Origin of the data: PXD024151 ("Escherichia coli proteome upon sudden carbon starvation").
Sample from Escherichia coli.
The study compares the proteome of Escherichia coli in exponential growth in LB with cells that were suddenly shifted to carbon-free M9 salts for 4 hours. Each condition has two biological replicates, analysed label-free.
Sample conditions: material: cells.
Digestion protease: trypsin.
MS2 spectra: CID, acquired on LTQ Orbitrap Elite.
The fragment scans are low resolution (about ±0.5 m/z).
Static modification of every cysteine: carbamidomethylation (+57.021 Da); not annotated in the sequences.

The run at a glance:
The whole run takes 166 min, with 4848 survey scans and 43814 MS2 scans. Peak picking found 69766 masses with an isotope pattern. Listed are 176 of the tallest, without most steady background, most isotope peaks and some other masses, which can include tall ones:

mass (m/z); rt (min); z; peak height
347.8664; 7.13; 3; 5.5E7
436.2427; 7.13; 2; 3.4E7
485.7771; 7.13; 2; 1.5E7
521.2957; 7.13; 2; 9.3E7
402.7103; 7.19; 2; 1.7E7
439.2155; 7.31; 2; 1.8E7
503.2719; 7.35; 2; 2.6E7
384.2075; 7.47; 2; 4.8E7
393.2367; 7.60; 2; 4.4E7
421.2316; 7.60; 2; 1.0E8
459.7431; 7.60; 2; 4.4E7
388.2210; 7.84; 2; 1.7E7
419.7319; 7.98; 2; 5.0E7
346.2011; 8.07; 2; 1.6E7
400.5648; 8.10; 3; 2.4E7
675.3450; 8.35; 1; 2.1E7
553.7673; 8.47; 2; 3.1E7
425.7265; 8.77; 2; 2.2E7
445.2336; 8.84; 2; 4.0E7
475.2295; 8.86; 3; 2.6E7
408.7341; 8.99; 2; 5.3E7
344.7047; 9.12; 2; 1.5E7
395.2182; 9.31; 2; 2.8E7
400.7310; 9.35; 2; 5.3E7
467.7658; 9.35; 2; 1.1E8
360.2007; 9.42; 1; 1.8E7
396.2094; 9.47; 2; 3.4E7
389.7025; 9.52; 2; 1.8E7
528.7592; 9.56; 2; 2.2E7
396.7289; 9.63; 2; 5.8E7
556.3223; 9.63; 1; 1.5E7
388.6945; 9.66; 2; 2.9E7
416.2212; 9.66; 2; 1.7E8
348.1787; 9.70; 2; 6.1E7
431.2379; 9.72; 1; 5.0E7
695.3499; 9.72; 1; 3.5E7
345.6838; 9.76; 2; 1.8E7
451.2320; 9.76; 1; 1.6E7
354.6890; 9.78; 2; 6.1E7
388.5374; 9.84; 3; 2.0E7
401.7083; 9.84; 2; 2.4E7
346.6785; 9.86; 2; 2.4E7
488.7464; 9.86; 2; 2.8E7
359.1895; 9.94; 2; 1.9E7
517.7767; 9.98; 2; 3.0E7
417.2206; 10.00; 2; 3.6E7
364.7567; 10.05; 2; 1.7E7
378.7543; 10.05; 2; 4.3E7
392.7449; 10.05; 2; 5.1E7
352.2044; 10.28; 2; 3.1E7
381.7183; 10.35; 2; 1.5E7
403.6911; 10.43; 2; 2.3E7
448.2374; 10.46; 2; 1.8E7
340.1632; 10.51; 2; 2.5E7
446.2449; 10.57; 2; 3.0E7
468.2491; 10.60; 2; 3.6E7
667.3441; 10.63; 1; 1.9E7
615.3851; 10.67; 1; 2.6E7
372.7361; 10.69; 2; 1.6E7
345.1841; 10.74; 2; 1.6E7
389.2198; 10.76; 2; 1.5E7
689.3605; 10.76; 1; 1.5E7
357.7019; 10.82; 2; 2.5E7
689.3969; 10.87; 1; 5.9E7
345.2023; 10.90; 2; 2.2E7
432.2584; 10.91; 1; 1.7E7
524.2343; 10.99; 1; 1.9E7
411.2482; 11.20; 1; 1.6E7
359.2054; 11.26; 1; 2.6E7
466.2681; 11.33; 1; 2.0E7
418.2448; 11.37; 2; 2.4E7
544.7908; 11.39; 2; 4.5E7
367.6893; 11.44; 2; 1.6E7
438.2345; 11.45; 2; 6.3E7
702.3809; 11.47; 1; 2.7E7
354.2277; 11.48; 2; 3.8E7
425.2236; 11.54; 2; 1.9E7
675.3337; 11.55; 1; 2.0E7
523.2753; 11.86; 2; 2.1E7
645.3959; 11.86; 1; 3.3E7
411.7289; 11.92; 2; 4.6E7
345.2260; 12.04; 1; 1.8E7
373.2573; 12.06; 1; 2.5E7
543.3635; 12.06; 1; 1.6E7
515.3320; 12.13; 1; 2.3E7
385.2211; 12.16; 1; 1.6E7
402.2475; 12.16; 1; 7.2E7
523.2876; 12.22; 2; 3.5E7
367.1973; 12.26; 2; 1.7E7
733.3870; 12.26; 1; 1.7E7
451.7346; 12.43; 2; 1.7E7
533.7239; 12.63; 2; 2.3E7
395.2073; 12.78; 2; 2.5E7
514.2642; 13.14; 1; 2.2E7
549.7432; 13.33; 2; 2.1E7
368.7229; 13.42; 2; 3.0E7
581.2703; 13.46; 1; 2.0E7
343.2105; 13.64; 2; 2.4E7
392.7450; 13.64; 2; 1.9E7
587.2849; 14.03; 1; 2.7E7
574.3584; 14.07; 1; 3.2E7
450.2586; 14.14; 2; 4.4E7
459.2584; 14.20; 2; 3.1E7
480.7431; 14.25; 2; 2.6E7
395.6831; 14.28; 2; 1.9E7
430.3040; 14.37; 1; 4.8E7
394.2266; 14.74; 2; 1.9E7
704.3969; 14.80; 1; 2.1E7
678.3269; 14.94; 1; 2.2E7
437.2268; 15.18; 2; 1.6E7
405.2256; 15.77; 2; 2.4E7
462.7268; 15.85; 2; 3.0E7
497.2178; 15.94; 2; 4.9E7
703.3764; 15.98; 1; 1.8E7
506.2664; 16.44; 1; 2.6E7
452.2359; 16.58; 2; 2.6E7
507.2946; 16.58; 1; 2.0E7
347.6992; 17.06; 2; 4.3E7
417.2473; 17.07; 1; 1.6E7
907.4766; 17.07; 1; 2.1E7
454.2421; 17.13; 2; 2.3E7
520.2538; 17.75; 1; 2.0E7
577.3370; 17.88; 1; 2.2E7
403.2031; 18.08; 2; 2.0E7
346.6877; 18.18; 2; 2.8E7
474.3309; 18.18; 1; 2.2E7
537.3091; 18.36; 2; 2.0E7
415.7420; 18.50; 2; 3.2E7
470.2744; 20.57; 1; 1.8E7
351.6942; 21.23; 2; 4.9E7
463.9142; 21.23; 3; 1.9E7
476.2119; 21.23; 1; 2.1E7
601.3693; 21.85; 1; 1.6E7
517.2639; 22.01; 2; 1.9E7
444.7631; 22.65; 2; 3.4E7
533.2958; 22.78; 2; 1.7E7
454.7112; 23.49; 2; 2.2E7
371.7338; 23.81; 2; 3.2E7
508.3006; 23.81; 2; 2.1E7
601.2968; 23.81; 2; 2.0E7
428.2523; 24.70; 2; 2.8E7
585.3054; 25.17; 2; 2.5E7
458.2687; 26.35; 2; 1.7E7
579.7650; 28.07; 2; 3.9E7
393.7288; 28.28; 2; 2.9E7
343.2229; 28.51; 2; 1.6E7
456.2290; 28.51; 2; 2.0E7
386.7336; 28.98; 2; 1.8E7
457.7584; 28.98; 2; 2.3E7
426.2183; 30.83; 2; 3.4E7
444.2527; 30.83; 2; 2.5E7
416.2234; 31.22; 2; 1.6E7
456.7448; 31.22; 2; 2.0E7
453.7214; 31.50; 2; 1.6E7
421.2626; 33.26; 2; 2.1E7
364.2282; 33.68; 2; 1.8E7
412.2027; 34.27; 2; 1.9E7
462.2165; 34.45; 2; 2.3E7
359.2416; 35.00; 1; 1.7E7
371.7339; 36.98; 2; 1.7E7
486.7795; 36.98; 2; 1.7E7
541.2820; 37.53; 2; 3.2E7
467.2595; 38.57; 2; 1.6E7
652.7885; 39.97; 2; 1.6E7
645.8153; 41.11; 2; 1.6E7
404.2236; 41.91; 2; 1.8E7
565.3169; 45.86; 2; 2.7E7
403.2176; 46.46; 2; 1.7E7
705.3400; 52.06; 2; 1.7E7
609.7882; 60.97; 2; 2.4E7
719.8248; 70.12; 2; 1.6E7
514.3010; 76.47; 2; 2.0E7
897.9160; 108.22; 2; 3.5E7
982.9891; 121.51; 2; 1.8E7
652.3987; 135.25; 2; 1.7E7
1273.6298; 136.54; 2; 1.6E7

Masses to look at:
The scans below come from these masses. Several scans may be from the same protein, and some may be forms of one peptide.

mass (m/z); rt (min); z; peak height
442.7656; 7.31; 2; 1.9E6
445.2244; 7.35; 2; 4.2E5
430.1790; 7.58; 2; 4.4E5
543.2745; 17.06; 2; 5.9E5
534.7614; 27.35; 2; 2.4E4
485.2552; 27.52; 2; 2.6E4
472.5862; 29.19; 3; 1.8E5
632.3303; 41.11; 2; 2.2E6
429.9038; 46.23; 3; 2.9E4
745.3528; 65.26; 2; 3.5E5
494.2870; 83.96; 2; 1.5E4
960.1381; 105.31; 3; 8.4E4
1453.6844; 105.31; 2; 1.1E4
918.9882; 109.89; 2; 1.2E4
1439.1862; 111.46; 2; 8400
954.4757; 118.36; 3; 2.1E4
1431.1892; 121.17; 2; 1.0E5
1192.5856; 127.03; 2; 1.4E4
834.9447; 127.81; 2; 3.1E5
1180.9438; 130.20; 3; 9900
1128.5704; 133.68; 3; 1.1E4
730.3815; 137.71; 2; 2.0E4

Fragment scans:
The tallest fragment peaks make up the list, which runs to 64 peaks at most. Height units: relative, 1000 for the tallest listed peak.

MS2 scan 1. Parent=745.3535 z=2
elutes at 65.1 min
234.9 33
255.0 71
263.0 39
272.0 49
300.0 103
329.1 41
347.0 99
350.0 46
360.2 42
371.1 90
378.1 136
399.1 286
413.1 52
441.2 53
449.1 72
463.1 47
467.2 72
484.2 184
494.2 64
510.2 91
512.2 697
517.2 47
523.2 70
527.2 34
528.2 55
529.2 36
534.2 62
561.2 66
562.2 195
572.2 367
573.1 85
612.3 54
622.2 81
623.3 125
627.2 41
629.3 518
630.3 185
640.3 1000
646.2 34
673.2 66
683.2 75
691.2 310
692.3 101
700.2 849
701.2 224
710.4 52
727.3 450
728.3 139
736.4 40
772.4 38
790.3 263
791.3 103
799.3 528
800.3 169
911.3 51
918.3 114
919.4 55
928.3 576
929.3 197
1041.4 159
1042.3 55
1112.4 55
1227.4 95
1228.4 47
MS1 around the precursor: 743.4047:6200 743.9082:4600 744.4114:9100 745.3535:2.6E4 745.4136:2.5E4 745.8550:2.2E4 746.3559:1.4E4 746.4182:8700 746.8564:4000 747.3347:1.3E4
Best match: VYDALEVQNGN[Ammonia-loss]ER [uncertain, 55%]; alternatively VYDALEVQN[Ammonia-loss]GNER [outside chance, 20%]
Protein: ATP synthase subunit beta (atpD, P0ABB6), if the peptide is right
Assigned peaks for the leading candidate: b2 263.0; a3 350.0; b3 378.1; y4-17 441.2; b4 449.1; y9-18(2+) 512.2; a5 534.2; b5 562.2; y5 572.2; y5 13C 573.1; b6-18 673.2; y6-17 683.2; b6 691.2; b6 13C 692.3; y6 700.2; y6 13C 701.2; prec-18(2+) 736.4; b7-18 772.4; b7 790.3; b7 13C 791.3; y7 799.3; y7 13C 800.3; y8-17 911.3; b8 918.3; b8 13C 919.4; y8 928.3; y8 13C 929.3; y9 1041.4; y9 13C 1042.3; y10 1112.4; y11 1227.4; y11 13C 1228.4

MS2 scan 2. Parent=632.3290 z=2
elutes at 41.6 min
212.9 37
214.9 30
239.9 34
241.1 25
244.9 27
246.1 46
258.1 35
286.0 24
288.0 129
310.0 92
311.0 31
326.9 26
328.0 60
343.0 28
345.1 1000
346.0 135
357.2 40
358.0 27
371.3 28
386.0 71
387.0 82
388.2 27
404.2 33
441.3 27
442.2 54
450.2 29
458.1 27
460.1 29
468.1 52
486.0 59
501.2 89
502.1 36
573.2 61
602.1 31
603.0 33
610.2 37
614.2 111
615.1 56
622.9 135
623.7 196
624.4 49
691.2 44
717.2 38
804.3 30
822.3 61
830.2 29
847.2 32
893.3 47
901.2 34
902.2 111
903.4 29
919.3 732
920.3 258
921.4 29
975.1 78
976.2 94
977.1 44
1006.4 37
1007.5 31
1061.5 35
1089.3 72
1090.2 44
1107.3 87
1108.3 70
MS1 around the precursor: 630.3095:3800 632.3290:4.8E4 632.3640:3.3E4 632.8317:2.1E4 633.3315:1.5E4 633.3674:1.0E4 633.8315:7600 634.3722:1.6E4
Best match: RTIAMGSSDGLR [secure, 99%]
Protein: ATP synthase subunit beta (atpD, P0ABB6)
Assigned peaks: b2 258.1; y2 288.0; y3 345.1; b4 442.2; y4 460.1; b5 573.2; prec-18(2+) 622.9; y7 691.2; b7 717.2; y8 822.3; y9 893.3; b9-18 901.2; b9-17 902.2; b9-17 13C 903.4; b9 919.3; b9 13C 920.3; b10 976.2; b10 13C 977.1; y10 1006.4; y11 1107.3; y11 13C 1108.3

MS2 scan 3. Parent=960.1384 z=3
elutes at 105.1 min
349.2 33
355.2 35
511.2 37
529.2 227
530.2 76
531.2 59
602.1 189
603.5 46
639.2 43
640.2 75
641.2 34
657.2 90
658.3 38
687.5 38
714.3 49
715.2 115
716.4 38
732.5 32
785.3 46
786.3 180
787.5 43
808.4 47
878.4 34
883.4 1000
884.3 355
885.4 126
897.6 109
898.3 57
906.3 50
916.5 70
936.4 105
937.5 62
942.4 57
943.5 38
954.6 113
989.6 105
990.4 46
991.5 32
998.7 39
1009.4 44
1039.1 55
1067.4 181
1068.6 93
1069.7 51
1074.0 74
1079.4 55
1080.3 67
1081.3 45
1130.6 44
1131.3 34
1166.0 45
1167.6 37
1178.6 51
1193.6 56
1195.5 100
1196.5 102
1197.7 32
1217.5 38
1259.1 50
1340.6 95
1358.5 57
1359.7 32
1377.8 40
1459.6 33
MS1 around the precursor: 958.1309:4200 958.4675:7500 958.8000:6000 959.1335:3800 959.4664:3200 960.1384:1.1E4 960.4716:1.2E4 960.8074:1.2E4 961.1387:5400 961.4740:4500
Best match: QAYGQALAMYHGQTYQIAPEQPLGDK [secure, 99%]
Protein: Intermembrane phospholipid transport system binding protein MlaC (mlaC, P0ADV7)
Assigned peaks: y5-18 511.2; y5 529.2; b6-17 602.1; y6-18 639.2; y6-17 640.2; y6-17 13C 641.2; y6 657.2; y6 13C 658.3; b7-18 714.3; b7-17 715.2; b7-17 13C 716.4; y7 786.3; y7 13C 787.5; y8 883.4; y8 13C 884.3; b16-18(2+) 897.6; y9-18 936.4; y9-18 13C 937.5; b18-18(2+) 989.6; y10 1067.4; y10 13C 1068.6; y19(2+) 1074.0; b10-18 1079.4; y20(2+) 1130.6; y21(2+) 1166.0; y11-17 1178.6; y11 1195.5; b11-17 1217.5; y12-18 or y24(2+) 1340.6; y13 1459.6

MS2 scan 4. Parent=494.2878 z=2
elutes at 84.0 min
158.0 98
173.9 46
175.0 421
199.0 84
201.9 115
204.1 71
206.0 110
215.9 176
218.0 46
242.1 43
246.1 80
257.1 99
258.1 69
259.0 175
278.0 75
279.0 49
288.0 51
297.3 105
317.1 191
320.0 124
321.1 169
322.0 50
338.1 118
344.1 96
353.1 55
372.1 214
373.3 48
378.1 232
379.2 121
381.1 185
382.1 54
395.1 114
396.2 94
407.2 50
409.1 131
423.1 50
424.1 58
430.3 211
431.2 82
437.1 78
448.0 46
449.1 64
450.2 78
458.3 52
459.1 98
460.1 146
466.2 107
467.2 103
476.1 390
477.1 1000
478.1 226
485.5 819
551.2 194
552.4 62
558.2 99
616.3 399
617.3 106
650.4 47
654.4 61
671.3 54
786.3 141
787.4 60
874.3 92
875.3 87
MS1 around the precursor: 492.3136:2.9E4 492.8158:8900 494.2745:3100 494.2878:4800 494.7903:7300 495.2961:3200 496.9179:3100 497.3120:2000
Best match: MANLQLAVK [uncertain, 55%]; alternatively EKLNWLGK [outside chance, 10%]
Protein: RNA-binding protein (AU473_13055, A0AAN1AGP8), if the peptide is right
Assigned peaks for the leading candidate: a2 175.0; y4(2+) 215.9; y2 246.1; b3 or y3 317.1; y4 or b4 430.3; prec-18(2+) 485.5; b5 or y5 558.2; b6 671.3

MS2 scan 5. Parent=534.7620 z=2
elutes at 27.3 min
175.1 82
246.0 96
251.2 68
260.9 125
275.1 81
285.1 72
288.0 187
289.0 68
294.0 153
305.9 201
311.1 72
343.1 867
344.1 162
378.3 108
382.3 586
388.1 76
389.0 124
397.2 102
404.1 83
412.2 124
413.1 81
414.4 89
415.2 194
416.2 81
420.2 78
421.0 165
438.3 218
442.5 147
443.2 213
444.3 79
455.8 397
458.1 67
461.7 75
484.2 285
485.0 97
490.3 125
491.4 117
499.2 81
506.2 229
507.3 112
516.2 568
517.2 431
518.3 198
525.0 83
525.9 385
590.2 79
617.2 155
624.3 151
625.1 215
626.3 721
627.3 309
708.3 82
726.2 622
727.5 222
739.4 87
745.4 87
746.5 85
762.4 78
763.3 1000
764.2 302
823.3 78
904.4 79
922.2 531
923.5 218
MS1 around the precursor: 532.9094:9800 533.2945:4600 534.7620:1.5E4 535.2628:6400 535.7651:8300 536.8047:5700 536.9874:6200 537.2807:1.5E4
Best match: TGFHN[Ammonia-loss]GEPVK [favoured, 70%]
Protein: Ribosomal protein uS12 methylthiotransferase RimO (rimO, P0AEI5), if the peptide is right
Assigned peaks: y2 246.0; b3-18 288.0; b3 305.9; y3 343.1; y7(2+) 382.3; a4 415.2; b4 443.2; b4 13C 444.3; y8(2+) 455.8; b9(2+) 461.7; y9(2+) 484.2; prec-18(2+) 525.9; y6 626.3; y6 13C 627.3; b7 726.2; y7 763.3; y7 13C 764.2; b8 823.3; b9-18 904.4; b9 922.2

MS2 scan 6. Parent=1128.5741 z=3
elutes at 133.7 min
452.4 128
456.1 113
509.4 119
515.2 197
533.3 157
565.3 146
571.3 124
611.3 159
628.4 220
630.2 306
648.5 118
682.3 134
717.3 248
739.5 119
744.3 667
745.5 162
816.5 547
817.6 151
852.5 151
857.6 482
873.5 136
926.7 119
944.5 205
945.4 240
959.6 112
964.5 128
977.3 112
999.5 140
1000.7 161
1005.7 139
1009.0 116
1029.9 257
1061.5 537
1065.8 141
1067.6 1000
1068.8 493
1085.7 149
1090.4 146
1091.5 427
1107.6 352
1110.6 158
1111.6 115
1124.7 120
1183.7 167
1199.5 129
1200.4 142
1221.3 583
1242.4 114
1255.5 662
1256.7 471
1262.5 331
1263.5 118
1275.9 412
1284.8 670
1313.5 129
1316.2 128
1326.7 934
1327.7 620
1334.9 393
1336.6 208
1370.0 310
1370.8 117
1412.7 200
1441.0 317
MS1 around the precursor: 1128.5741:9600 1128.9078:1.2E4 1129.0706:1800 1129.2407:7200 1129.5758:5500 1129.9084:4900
Best match: LGEAM[Oxidation]QAVQFGNPAERNDIAMGPLINAAALER [probable, 90%]
Protein: Lactaldehyde dehydrogenase (aldA, P25553)
Assigned peaks: y12(2+) or b6-18 628.4; y6 630.2; b7 717.3; y7 744.3; y7 13C 745.5; b8 816.5; b8 13C 817.6; y8 857.6; b9 944.5; y18(2+) 977.3; b19(2+) 1029.9; y20(2+) 1061.5; y10 1067.6; y10 13C 1068.8; b10 1091.5; y11 1124.7; y12 1255.5; b12 1262.5; b12 13C 1263.5; y24(2+) 1284.8; y13 1326.7; y13 13C 1327.7; y26(2+) 1370.0

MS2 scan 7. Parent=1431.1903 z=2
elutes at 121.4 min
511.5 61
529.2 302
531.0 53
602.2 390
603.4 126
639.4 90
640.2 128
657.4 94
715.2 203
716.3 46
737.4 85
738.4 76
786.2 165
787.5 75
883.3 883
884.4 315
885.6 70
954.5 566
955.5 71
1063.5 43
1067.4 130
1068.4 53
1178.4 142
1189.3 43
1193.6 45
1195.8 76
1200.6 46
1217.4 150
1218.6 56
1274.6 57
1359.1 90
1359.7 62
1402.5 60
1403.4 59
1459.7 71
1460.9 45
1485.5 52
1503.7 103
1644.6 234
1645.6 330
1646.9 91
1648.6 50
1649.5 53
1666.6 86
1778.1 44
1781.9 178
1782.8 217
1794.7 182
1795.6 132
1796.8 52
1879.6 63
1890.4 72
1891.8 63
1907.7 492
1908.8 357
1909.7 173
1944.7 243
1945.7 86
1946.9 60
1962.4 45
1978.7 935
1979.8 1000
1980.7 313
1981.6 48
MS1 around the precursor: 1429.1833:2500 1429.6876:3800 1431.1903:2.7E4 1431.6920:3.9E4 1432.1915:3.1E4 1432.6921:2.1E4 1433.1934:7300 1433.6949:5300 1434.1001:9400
Against scan 3, the neutral mass is about 17.03 Da lighter. The peaks in common include scan 3's y5, y6, y8, y10 and y13.
Best match: [Gln->pyro-Glu]-QAYGQALAMYHGQTYQIAPEQPLGDK [secure, 99%]
Protein: Intermembrane phospholipid transport system binding protein MlaC (mlaC, P0ADV7)
Assigned peaks: y5 529.2; b5 531.0; b6 602.2; b6 13C 603.4; y6-17 640.2; y6 657.4; b7 715.2; b7 13C 716.3; y7 or b8 786.2; y8 883.3; y8 13C 884.4; y9 954.5; y9 13C 955.5; y10 1067.4; y10 13C 1068.4; y11-17 1178.4; a11 1189.3; b11 1217.4; b12 1274.6; b13 1402.5; b13 13C 1403.4; y13 1459.7; b14-18 1485.5; b14 1503.7; y15 1644.6; b15-18 1648.6; b15 1666.6; y16 1781.9; y16 13C 1782.8; b16 1794.7; b16 13C 1795.6; b17 1907.7; b17 13C 1908.8; y17 1944.7; y17 13C 1945.7; b18 1978.7; b18 13C 1979.8

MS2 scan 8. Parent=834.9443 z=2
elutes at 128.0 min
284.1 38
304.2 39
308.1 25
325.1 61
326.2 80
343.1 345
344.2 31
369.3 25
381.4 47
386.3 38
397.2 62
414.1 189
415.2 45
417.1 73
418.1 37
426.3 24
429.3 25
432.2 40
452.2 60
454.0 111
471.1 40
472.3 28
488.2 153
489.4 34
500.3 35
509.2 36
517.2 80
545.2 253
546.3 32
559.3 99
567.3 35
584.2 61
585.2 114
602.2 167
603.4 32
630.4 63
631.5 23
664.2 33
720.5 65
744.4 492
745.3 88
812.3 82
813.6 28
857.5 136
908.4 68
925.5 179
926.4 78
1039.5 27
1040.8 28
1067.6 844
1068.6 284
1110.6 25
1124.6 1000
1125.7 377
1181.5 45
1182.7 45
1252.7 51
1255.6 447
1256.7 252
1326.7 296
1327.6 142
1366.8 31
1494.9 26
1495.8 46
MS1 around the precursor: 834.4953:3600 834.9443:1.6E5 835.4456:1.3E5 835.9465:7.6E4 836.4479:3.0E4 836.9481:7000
Relative to scan 6, the neutral mass is about 1714.83 Da lighter. The peaks in common include scan 6's y6, y7, y8, y10, y11, y12 and y13.
Best match: NDIAMGPLINAAALER [secure, 99%]
Protein: Lactaldehyde dehydrogenase (aldA, P25553)
Assigned peaks: y2 304.2; b3-18 325.1; b3 343.1; b4-17 397.2; b4 414.1; b4 13C 415.2; y3 417.1; y8(2+) 429.3; y4 488.2; y4 13C 489.4; a5 517.2; b5 545.2; b5 13C 546.3; y5 559.3; b6-18 584.2; b6-17 585.2; b6 602.2; y6 630.4; y6 13C 631.5; y14(2+) 720.5; y7 744.4; y7 13C 745.3; b8 812.3; y8 857.5; b9-17 908.4; b9 925.5; b9 13C 926.4; b10 1039.5; y10 1067.6; y10 13C 1068.6; b11 1110.6; y11 1124.6; y11 13C 1125.7; b12 1181.5; y12 1255.6; y12 13C 1256.7; y13 1326.7; y13 13C 1327.6

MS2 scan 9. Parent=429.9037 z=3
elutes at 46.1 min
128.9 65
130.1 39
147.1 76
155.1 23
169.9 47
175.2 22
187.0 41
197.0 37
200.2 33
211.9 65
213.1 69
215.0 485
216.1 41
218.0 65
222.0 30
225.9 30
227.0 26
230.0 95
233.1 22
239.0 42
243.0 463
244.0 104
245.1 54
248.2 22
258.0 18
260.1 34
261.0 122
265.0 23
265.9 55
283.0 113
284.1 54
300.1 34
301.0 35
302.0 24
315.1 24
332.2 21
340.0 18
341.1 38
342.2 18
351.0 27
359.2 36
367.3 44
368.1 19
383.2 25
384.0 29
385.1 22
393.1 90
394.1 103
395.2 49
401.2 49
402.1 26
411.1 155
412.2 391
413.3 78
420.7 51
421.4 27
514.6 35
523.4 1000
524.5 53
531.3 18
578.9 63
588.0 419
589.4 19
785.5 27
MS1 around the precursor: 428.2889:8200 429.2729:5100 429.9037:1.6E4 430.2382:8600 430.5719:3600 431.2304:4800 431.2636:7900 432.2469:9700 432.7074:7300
Best match: IEGEISRIENK [secure, 99%]
Protein: Valine--tRNA ligase (valS, P07118)
Assigned peaks: y1 147.1; a2 215.0; b2 243.0; y2 261.0; b3-17 283.0; b3 300.1; b7(2+) 393.1; b4-18 411.1; y9(2+) 523.4; y10(2+) 588.0

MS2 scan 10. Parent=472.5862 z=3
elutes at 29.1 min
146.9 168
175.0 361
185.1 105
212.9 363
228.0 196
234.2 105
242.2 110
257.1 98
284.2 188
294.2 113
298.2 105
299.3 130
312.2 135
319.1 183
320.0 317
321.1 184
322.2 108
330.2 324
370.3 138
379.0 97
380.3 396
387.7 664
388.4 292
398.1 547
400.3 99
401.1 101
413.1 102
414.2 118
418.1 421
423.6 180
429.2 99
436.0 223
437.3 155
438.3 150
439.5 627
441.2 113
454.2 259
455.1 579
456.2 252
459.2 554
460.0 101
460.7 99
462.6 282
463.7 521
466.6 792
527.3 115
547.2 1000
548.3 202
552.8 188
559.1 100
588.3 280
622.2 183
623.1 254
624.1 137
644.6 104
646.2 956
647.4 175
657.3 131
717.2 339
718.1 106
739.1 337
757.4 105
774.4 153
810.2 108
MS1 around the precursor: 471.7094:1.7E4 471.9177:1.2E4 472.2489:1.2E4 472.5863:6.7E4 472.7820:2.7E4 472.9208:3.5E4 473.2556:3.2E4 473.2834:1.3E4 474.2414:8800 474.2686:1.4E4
Best match: [Delta:H(2)C(2)]-EGVSKDDAEALKK [probable, 85%]
Protein: Large ribosomal subunit protein bL12 (rplL, P0A7K4)
Assigned peaks: y1 146.9; a2 185.1; b2 212.9; y2-18 257.1; a3 284.2; b3 312.2; y6(2+) 330.2; y7(2+) 387.7; y4-18 441.2; y4 459.2; y4 13C 460.0; prec-18(3+) 466.6; b5 527.3; y10(2+) 552.8; y5 588.3; y7 774.4

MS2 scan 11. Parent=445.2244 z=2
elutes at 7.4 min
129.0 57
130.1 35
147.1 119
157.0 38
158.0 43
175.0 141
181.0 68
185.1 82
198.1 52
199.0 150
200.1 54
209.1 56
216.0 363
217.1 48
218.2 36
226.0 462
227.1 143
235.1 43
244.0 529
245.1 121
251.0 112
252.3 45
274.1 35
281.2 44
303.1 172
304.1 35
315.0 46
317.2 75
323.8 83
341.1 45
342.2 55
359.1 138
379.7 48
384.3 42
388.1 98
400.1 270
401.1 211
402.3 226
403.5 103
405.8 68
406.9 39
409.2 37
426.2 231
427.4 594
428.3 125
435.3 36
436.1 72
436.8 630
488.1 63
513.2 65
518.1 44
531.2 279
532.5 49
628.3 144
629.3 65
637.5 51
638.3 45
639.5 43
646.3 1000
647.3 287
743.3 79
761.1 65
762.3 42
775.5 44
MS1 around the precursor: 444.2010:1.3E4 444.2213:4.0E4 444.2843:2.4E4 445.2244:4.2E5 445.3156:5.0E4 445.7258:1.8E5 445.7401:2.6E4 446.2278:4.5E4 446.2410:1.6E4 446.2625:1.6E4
Best match: NEDEVRK [secure, 99%]
Protein: Valine--tRNA ligase (valS, P07118)
Assigned peaks: y1-18 129.0; y1 147.1; a2 216.0; b2-18 226.0; b2 244.0; y2 303.1; y5(2+) 323.8; b3-18 341.1; b3-17 342.2; b3 359.1; y3-18 384.3; y6(2+) 388.1; y3 402.3; b4 488.1; y4-18 513.2; y4 531.2; y5-18 628.3; y5 646.3; y5 13C 647.3; b6 743.3

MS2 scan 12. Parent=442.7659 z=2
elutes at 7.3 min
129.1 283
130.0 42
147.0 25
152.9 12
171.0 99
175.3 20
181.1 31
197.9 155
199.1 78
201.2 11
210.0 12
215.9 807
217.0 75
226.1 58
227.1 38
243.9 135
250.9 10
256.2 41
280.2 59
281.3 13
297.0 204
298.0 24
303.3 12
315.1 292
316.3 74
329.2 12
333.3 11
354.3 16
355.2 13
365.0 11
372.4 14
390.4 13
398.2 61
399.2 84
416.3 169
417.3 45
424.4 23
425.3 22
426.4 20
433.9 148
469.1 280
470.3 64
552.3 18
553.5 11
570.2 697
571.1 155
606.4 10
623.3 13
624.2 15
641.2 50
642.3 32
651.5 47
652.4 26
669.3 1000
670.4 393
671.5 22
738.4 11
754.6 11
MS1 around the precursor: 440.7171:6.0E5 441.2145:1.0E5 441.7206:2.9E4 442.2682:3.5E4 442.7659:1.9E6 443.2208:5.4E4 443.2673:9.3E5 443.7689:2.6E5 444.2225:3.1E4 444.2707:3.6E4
Best match: SKVTPQPK [secure, 99%]
Protein: Ribosomal protein uS12 methylthiotransferase RimO (rimO, P0AEI5)
Assigned peaks: y1-18 129.1; y1 147.0; b2-18 197.9; b2 215.9; y2-18 226.1; y2 243.9; b3-18 297.0; b3 315.1; b4-18 398.2; y7(2+) or b4-17 399.2; b4 416.3; b4 13C 417.3; prec-18(2+) 433.9; y4 469.1; y4 13C 470.3; y5 570.2; y5 13C 571.1; b6 641.2; y6 669.3; y6 13C 670.4

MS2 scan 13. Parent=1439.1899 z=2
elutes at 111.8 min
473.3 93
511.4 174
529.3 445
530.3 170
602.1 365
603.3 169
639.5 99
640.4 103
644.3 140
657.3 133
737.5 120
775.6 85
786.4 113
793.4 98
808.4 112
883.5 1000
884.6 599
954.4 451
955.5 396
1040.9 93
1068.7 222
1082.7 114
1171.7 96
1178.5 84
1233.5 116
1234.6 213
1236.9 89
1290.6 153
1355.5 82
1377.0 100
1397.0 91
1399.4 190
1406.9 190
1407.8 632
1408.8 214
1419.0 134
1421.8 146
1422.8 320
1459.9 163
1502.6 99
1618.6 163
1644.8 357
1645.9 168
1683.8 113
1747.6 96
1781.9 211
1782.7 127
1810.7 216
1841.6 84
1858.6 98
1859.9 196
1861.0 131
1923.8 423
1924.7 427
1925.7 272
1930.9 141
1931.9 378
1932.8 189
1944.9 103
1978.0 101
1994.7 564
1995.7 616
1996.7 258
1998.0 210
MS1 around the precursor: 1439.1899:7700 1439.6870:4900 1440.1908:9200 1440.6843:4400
Relative to scan 7, the neutral mass is about 16.00 Da heavier. Recurring here: that scan's y5, y6, y8, y9, y13, y15, y16 and y17. Shifted by that mass: that scan's b11 to 1233.5, b12 to 1290.6, b16 to 1810.7, b17 to 1923.8, b18 to 1994.7.
Best match: [Gln->pyro-Glu]-QAYGQALAM[Oxidation]YHGQTYQIAPEQPLGDK [probable, 90%]
Protein: Intermembrane phospholipid transport system binding protein MlaC (mlaC, P0ADV7)
Assigned peaks: y5 529.3; y5 13C 530.3; b6 602.1; b6 13C 603.3; y6 657.3; y7 or b8 786.4; y8 883.5; y8 13C 884.6; y9 954.4; y11-17 1178.5; b11 1233.5; b12 1290.6; y13 1459.9; b14-17 1502.6; y15 1644.8; y15 13C 1645.9; y16 1781.9; b16 1810.7; b17 1923.8; b17 13C 1924.7; y17 1944.9; b18 1994.7; b18 13C 1995.7

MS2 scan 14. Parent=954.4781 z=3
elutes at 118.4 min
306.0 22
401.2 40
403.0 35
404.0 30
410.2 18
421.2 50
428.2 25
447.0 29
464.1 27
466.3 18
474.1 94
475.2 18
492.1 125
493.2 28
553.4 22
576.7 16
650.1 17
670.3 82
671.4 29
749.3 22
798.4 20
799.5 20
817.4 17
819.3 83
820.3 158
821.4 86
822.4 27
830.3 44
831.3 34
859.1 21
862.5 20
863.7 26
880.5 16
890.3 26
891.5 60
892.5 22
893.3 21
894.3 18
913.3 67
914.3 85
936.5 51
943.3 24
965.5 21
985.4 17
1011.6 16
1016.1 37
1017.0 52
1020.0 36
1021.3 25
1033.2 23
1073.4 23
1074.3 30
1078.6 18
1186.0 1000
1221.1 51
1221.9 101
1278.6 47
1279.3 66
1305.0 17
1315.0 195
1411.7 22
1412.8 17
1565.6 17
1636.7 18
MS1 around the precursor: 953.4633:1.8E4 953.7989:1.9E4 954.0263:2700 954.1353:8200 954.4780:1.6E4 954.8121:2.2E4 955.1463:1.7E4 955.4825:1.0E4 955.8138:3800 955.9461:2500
Best match: SM[Oxidation]ADAPEIDGAVYLNGETNVKPGDILR [probable, 90%]
Protein: Ribosomal protein uS12 methylthiotransferase RimO (rimO, P0AEI5)
Assigned peaks: b3 306.0; y3 401.2; b4-18 403.0; b4 421.2; b5-18 474.1; b5-18 13C 475.2; b5 492.1; b5 13C 493.2; y6 670.3; y6 13C 671.4; b8 831.3; y19(2+) 1016.1; b11 1074.3; y22(2+) 1186.0; y23(2+) 1221.1; b24-18(2+) 1221.9

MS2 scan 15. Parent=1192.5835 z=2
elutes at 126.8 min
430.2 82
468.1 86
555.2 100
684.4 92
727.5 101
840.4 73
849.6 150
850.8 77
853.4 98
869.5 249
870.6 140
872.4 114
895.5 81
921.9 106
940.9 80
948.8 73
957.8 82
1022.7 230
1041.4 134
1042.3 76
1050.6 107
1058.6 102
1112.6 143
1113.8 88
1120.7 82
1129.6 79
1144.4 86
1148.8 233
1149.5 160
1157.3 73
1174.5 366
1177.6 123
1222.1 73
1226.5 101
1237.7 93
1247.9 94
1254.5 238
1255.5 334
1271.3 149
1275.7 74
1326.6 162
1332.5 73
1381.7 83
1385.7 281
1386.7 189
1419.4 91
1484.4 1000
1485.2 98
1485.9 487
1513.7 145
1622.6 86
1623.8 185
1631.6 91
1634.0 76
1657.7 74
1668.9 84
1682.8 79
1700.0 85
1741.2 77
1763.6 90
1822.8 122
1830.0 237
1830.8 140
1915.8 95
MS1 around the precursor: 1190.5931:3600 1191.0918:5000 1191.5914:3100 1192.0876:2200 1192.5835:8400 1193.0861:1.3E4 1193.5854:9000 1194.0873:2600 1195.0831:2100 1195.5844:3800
Best match: [Gln->pyro-Glu]-QDYEPQGASVTILVSEEPVDPK [probable, 90%]
Protein: S-adenosylmethionine decarboxylase proenzyme (speD, P0A7F7)
Assigned peaks: y5 555.2; y6 684.4; b8 872.4; b10-17 1041.4; b10-17 13C 1042.3; b10 1058.6; y10 1112.6; y10 13C 1113.8; b12-18 1254.5; b12-17 1255.5; y12 1326.6; b13 1385.7; b13 13C 1386.7; b14 1484.4; b16-18 1682.8; b17 1830.0

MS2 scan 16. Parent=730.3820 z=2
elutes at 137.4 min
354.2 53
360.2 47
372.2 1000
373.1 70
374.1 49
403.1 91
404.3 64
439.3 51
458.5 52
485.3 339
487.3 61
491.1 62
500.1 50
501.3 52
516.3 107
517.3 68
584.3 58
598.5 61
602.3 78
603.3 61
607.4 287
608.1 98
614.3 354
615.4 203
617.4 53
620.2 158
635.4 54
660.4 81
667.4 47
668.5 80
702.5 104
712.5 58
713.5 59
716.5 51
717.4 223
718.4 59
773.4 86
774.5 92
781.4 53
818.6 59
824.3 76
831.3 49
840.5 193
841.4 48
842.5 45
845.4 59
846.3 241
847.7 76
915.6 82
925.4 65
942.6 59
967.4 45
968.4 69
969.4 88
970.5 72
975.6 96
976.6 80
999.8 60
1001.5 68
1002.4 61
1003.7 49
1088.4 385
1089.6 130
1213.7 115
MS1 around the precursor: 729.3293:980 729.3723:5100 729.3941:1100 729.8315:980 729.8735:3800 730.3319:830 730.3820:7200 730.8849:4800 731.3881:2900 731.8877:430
Best match: DMPFELIEIPAGK [secure, 99%]
Protein: Ribosomal RNA large subunit methyltransferase H (rlmH, P0A8J0)
Assigned peaks: y4-18 354.2; y4 372.2; y4 13C 373.1; y5 485.3; b4 491.1; b5-18 602.3; y11(2+) 607.4; y6 614.3; b5 620.2; y8 840.5; y8 13C 841.4; b7 846.3; b9 1088.4; b9 13C 1089.6; y11 1213.7

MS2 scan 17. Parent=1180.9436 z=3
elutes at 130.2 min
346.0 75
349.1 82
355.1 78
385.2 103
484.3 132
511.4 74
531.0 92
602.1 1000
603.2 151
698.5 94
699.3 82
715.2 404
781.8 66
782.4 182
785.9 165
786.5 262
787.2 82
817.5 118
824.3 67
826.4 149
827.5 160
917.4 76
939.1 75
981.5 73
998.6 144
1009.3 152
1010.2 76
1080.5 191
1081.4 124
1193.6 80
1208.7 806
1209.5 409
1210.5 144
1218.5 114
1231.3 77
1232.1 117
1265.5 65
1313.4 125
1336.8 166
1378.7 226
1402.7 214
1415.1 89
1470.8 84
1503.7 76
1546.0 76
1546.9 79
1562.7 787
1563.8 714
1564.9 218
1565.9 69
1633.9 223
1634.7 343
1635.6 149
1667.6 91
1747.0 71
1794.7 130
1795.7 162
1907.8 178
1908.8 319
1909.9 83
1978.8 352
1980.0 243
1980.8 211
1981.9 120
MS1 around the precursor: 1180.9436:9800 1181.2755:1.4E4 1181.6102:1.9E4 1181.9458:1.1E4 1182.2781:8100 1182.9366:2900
Against scan 7, this peptide measures about 679.44 Da heavier. Shared peaks include scan 7's b5, b6, b7, b13, b14, b16, b17 and b18. Shifted by that mass: that scan's y5 to 1208.7 (y11 here), y6 to 1336.8 (y12 here), y8 to 1562.7 (y14 here), y9 to 1633.9 (y15 here), y10 to 1747.0 (y16 here).
Best match: [Gln->pyro-Glu]-QAYGQALAMYHGQTYQIAPEQPLGDKTIVPIR [secure, 99%]
Protein: Intermembrane phospholipid transport system binding protein MlaC (mlaC, P0ADV7)
Assigned peaks: b3 346.0; y3 385.2; y4 484.3; b5 531.0; b6 602.1; b6 13C 603.2; y6 698.5; b7 715.2; y14(2+) 781.8; b8 786.5; y15(2+) 817.5; y7 826.4; b9 917.4; y9 998.6; b10 1080.5; b10 13C 1081.4; y11 1208.7; y11 13C 1209.5; y22(2+) 1231.3; y12 1336.8; y24(2+) 1378.7; b13 1402.7; y26(2+) 1470.8; b14 1503.7; y14-17 1546.0; y14-17 13C 1546.9; y14 1562.7; y14 13C 1563.8; y15 1633.9; y16 1747.0; b16 1794.7; b16 13C 1795.7; b17 1907.8; b18 1978.8

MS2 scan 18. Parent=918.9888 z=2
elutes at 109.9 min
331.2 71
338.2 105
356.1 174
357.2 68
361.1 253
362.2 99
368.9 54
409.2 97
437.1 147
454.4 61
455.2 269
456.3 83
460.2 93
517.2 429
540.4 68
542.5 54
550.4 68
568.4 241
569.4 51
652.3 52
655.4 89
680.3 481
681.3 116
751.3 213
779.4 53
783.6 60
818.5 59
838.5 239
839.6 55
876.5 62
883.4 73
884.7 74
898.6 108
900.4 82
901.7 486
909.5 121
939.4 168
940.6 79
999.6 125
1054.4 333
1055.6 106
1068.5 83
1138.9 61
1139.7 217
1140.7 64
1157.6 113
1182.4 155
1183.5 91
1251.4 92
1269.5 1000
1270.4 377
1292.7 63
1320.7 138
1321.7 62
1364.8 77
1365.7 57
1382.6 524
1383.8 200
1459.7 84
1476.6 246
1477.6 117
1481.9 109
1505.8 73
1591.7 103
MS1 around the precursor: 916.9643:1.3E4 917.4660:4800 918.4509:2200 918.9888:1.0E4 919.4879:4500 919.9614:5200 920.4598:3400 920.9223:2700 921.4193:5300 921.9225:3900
Best match: EILVISQDTSAYGVDVK [secure, 99%]
Protein: Ribosomal protein uS12 methylthiotransferase RimO (rimO, P0AEI5)
Assigned peaks: b3-18 338.2; b3 356.1; y3 361.1; b4-18 437.1; b4 455.2; b4 13C 456.3; y4 460.2; y5 517.2; a5 540.4; b5-18 550.4; b5 568.4; b5 13C 569.4; b6 655.4; y6 680.3; y6 13C 681.3; y7 751.3; y8 838.5; y8 13C 839.6; b8 898.6; y9 939.4; b9 999.6; y10 1054.4; y10 13C 1055.6; b10-18 1068.5; b11 1157.6; y11 1182.4; y11 13C 1183.5; y12-18 1251.4; y12 1269.5; y12 13C 1270.4; a12 1292.7; b12 1320.7; b12 13C 1321.7; y13-18 1364.8; y13 1382.6; y13 13C 1383.8; b14-17 1459.7; b14 1476.6; b14 13C 1477.6; y14 1481.9; b15 1591.7

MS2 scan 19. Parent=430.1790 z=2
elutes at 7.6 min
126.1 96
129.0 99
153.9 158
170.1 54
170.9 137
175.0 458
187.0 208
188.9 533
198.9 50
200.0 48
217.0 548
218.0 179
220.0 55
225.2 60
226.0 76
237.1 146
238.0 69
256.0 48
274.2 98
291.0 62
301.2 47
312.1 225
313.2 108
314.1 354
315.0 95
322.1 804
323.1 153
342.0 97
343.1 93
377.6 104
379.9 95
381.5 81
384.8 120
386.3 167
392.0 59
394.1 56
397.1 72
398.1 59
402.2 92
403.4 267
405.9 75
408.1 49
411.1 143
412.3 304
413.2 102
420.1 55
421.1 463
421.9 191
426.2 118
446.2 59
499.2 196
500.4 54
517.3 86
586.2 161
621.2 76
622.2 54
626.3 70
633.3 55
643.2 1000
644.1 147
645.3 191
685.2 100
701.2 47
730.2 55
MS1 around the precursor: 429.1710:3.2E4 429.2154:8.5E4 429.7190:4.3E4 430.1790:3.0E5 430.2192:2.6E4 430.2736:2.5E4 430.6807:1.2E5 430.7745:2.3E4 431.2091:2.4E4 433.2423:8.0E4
Best match: SEGCNHR [secure, 99%]
Protein: Ribosomal protein uS12 methylthiotransferase RimO (rimO, P0AEI5)
Assigned peaks: y1 175.0; a2 188.9; b2-18 198.9; b2 217.0; b3-18 256.0; y2 312.1; y5(2+) 322.1; y3-18 408.1; prec-18(2+) 421.1; y3 426.2; y4 586.2; y5 643.2; y5 13C 644.1; b6 685.2

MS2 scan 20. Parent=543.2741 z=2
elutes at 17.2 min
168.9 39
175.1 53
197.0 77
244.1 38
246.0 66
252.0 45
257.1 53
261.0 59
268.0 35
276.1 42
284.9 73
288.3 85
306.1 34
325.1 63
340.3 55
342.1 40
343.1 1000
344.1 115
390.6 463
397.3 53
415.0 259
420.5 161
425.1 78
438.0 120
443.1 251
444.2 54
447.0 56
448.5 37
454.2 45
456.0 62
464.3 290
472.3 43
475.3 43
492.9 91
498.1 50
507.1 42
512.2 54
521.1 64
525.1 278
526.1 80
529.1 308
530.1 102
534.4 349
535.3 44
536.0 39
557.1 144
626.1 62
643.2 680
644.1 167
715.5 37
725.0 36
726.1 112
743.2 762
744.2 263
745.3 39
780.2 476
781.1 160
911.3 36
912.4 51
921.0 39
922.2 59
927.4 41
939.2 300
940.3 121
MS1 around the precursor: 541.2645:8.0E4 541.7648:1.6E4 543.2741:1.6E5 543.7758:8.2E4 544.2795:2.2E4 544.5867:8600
Best match: TGFHNGEPVK [secure, 99%]
Protein: Ribosomal protein uS12 methylthiotransferase RimO (rimO, P0AEI5)
Assigned peaks: y2 246.0; b3 306.1; y3-18 325.1; y3 343.1; y7(2+) 390.6; a4 415.0; b8(2+) 420.5; b4-18 425.1; b4 443.1; b4 13C 444.2; y8(2+) 464.3; y4 472.3; y9(2+) 492.9; y5-17 512.2; y5 529.1; y5 13C 530.1; prec-18(2+) 534.4; b5 557.1; y6-17 626.1; y6 643.2; y6 13C 644.1; b7-17 726.1; b7 743.2; b7 13C 744.2; y7 780.2; y7 13C 781.1; a9 911.3; b9-17 922.2; y8 927.4; b9 939.2; b9 13C 940.3

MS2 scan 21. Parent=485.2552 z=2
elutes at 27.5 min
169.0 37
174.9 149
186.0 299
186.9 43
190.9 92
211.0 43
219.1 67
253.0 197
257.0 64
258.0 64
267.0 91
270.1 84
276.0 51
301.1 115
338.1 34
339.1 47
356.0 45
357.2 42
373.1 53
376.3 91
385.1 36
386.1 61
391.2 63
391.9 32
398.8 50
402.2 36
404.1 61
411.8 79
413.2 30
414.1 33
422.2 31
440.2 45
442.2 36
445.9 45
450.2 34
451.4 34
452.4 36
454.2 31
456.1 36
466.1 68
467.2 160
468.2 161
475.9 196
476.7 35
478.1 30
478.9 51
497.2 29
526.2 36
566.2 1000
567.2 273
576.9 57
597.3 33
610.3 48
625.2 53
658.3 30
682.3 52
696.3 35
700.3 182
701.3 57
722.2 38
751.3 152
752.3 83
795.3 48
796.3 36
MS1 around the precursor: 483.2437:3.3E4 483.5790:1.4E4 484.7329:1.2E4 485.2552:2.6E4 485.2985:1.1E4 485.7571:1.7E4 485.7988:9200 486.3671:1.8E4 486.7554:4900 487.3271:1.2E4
Best match: FAGKPMYR [secure, 99%]
Protein: PTS system fructose-specific EIIB'BC component (fruA, P20966)
Assigned peaks: y1 174.9; a2 190.9; b2 219.1; b3-18 258.0; b3 276.0; y2 338.1; y6(2+) 376.3; b4-18 386.1; b4 404.1; y4 566.2; y4 13C 567.2; y6 751.3; y6 13C 752.3; b7 795.3

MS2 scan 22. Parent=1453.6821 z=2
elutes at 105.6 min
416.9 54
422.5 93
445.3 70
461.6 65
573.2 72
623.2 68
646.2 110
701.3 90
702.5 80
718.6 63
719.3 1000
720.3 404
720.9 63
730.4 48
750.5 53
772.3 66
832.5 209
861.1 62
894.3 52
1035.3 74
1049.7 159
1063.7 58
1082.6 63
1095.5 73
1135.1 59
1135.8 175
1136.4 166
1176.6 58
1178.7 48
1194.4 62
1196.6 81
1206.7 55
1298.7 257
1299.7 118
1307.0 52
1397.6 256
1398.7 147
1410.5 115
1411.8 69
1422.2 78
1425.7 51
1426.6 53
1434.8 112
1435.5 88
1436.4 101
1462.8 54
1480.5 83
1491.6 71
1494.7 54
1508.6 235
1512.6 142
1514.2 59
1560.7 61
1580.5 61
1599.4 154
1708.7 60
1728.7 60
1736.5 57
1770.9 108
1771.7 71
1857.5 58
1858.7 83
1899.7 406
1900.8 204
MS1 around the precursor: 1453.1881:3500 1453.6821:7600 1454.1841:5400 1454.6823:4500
Best match: ESAQVFDTKGNESDVYSSEIPAEFQK at M+1 [probable, 85%]
Protein: Valine--tRNA ligase (valS, P07118)
Assigned peaks: y3 422.5; y6-18 701.3; y6 719.3; y6 13C 720.3; y7 832.5; a10 1035.3; y10 1135.8; y11 1298.7; y11 13C 1299.7; y12 1397.6; y12 13C 1398.7; b14-17 1491.6; y13-18 1494.7; b14 1508.6; y13 1512.6; y15 1728.7; b16 1770.9; b16 13C 1771.7; y17 1899.7; y17 13C 1900.8

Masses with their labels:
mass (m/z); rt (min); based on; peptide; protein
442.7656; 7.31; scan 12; SKVTPQPK; rimO
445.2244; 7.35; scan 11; NEDEVRK; valS
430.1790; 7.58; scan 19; SEGCNHR; rimO
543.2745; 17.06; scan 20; TGFHNGEPVK; rimO
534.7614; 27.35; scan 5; TGFHN[Ammonia-loss]GEPVK (uncertain); rimO, if the peptide is right
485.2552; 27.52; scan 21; FAGKPMYR; fruA
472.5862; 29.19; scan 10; [Delta:H(2)C(2)]-EGVSKDDAEALKK; rplL
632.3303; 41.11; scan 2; RTIAMGSSDGLR; atpD
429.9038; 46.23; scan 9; IEGEISRIENK; valS
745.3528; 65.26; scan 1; VYDALEVQNGN[Ammonia-loss]ER (uncertain); atpD, if the peptide is right
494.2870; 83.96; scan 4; MANLQLAVK (uncertain); RNA-binding protein (A0AAN1AGP8), if the peptide is right
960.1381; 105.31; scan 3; QAYGQALAMYHGQTYQIAPEQPLGDK; mlaC
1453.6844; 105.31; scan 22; ESAQVFDTKGNESDVYSSEIPAEFQK at M+1; valS
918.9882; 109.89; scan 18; EILVISQDTSAYGVDVK; rimO
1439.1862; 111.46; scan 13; [Gln->pyro-Glu]-QAYGQALAM[Oxidation]YHGQTYQIAPEQPLGDK; mlaC
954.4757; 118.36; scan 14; SM[Oxidation]ADAPEIDGAVYLNGETNVKPGDILR; rimO
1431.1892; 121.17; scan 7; [Gln->pyro-Glu]-QAYGQALAMYHGQTYQIAPEQPLGDK; mlaC
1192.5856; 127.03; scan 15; [Gln->pyro-Glu]-QDYEPQGASVTILVSEEPVDPK; speD
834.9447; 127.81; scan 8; NDIAMGPLINAAALER; aldA
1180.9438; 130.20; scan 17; [Gln->pyro-Glu]-QAYGQALAMYHGQTYQIAPEQPLGDKTIVPIR; mlaC
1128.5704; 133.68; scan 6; LGEAM[Oxidation]QAVQFGNPAERNDIAMGPLINAAALER; aldA
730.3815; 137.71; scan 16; DMPFELIEIPAGK; rlmH

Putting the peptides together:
- Scans 3, 7, 13 and 17: 2 peptides of Intermembrane phospholipid transport system binding protein MlaC (mlaC, P0ADV7). These scans cover residues 103-134 of its 211 residues.
- Scans 6 and 8: 2 peptides of Lactaldehyde dehydrogenase (aldA, P25553). These scans cover residues 305-336 of its 479 residues.
- Scans 9, 11 and 22: 3 peptides of Valine--tRNA ligase (valS, P07118). These scans cover residues 309-334, 450-456 and 899-909 of its 951 residues.
- Scans 12, 14, 18, 19 and 20: 5 peptides of Ribosomal protein uS12 methylthiotransferase RimO (rimO, P0AEI5). These scans cover residues 2-9, 147-153, 188-204, 207-216 and 399-425 of its 441 residues. Scan 5 may belong here too.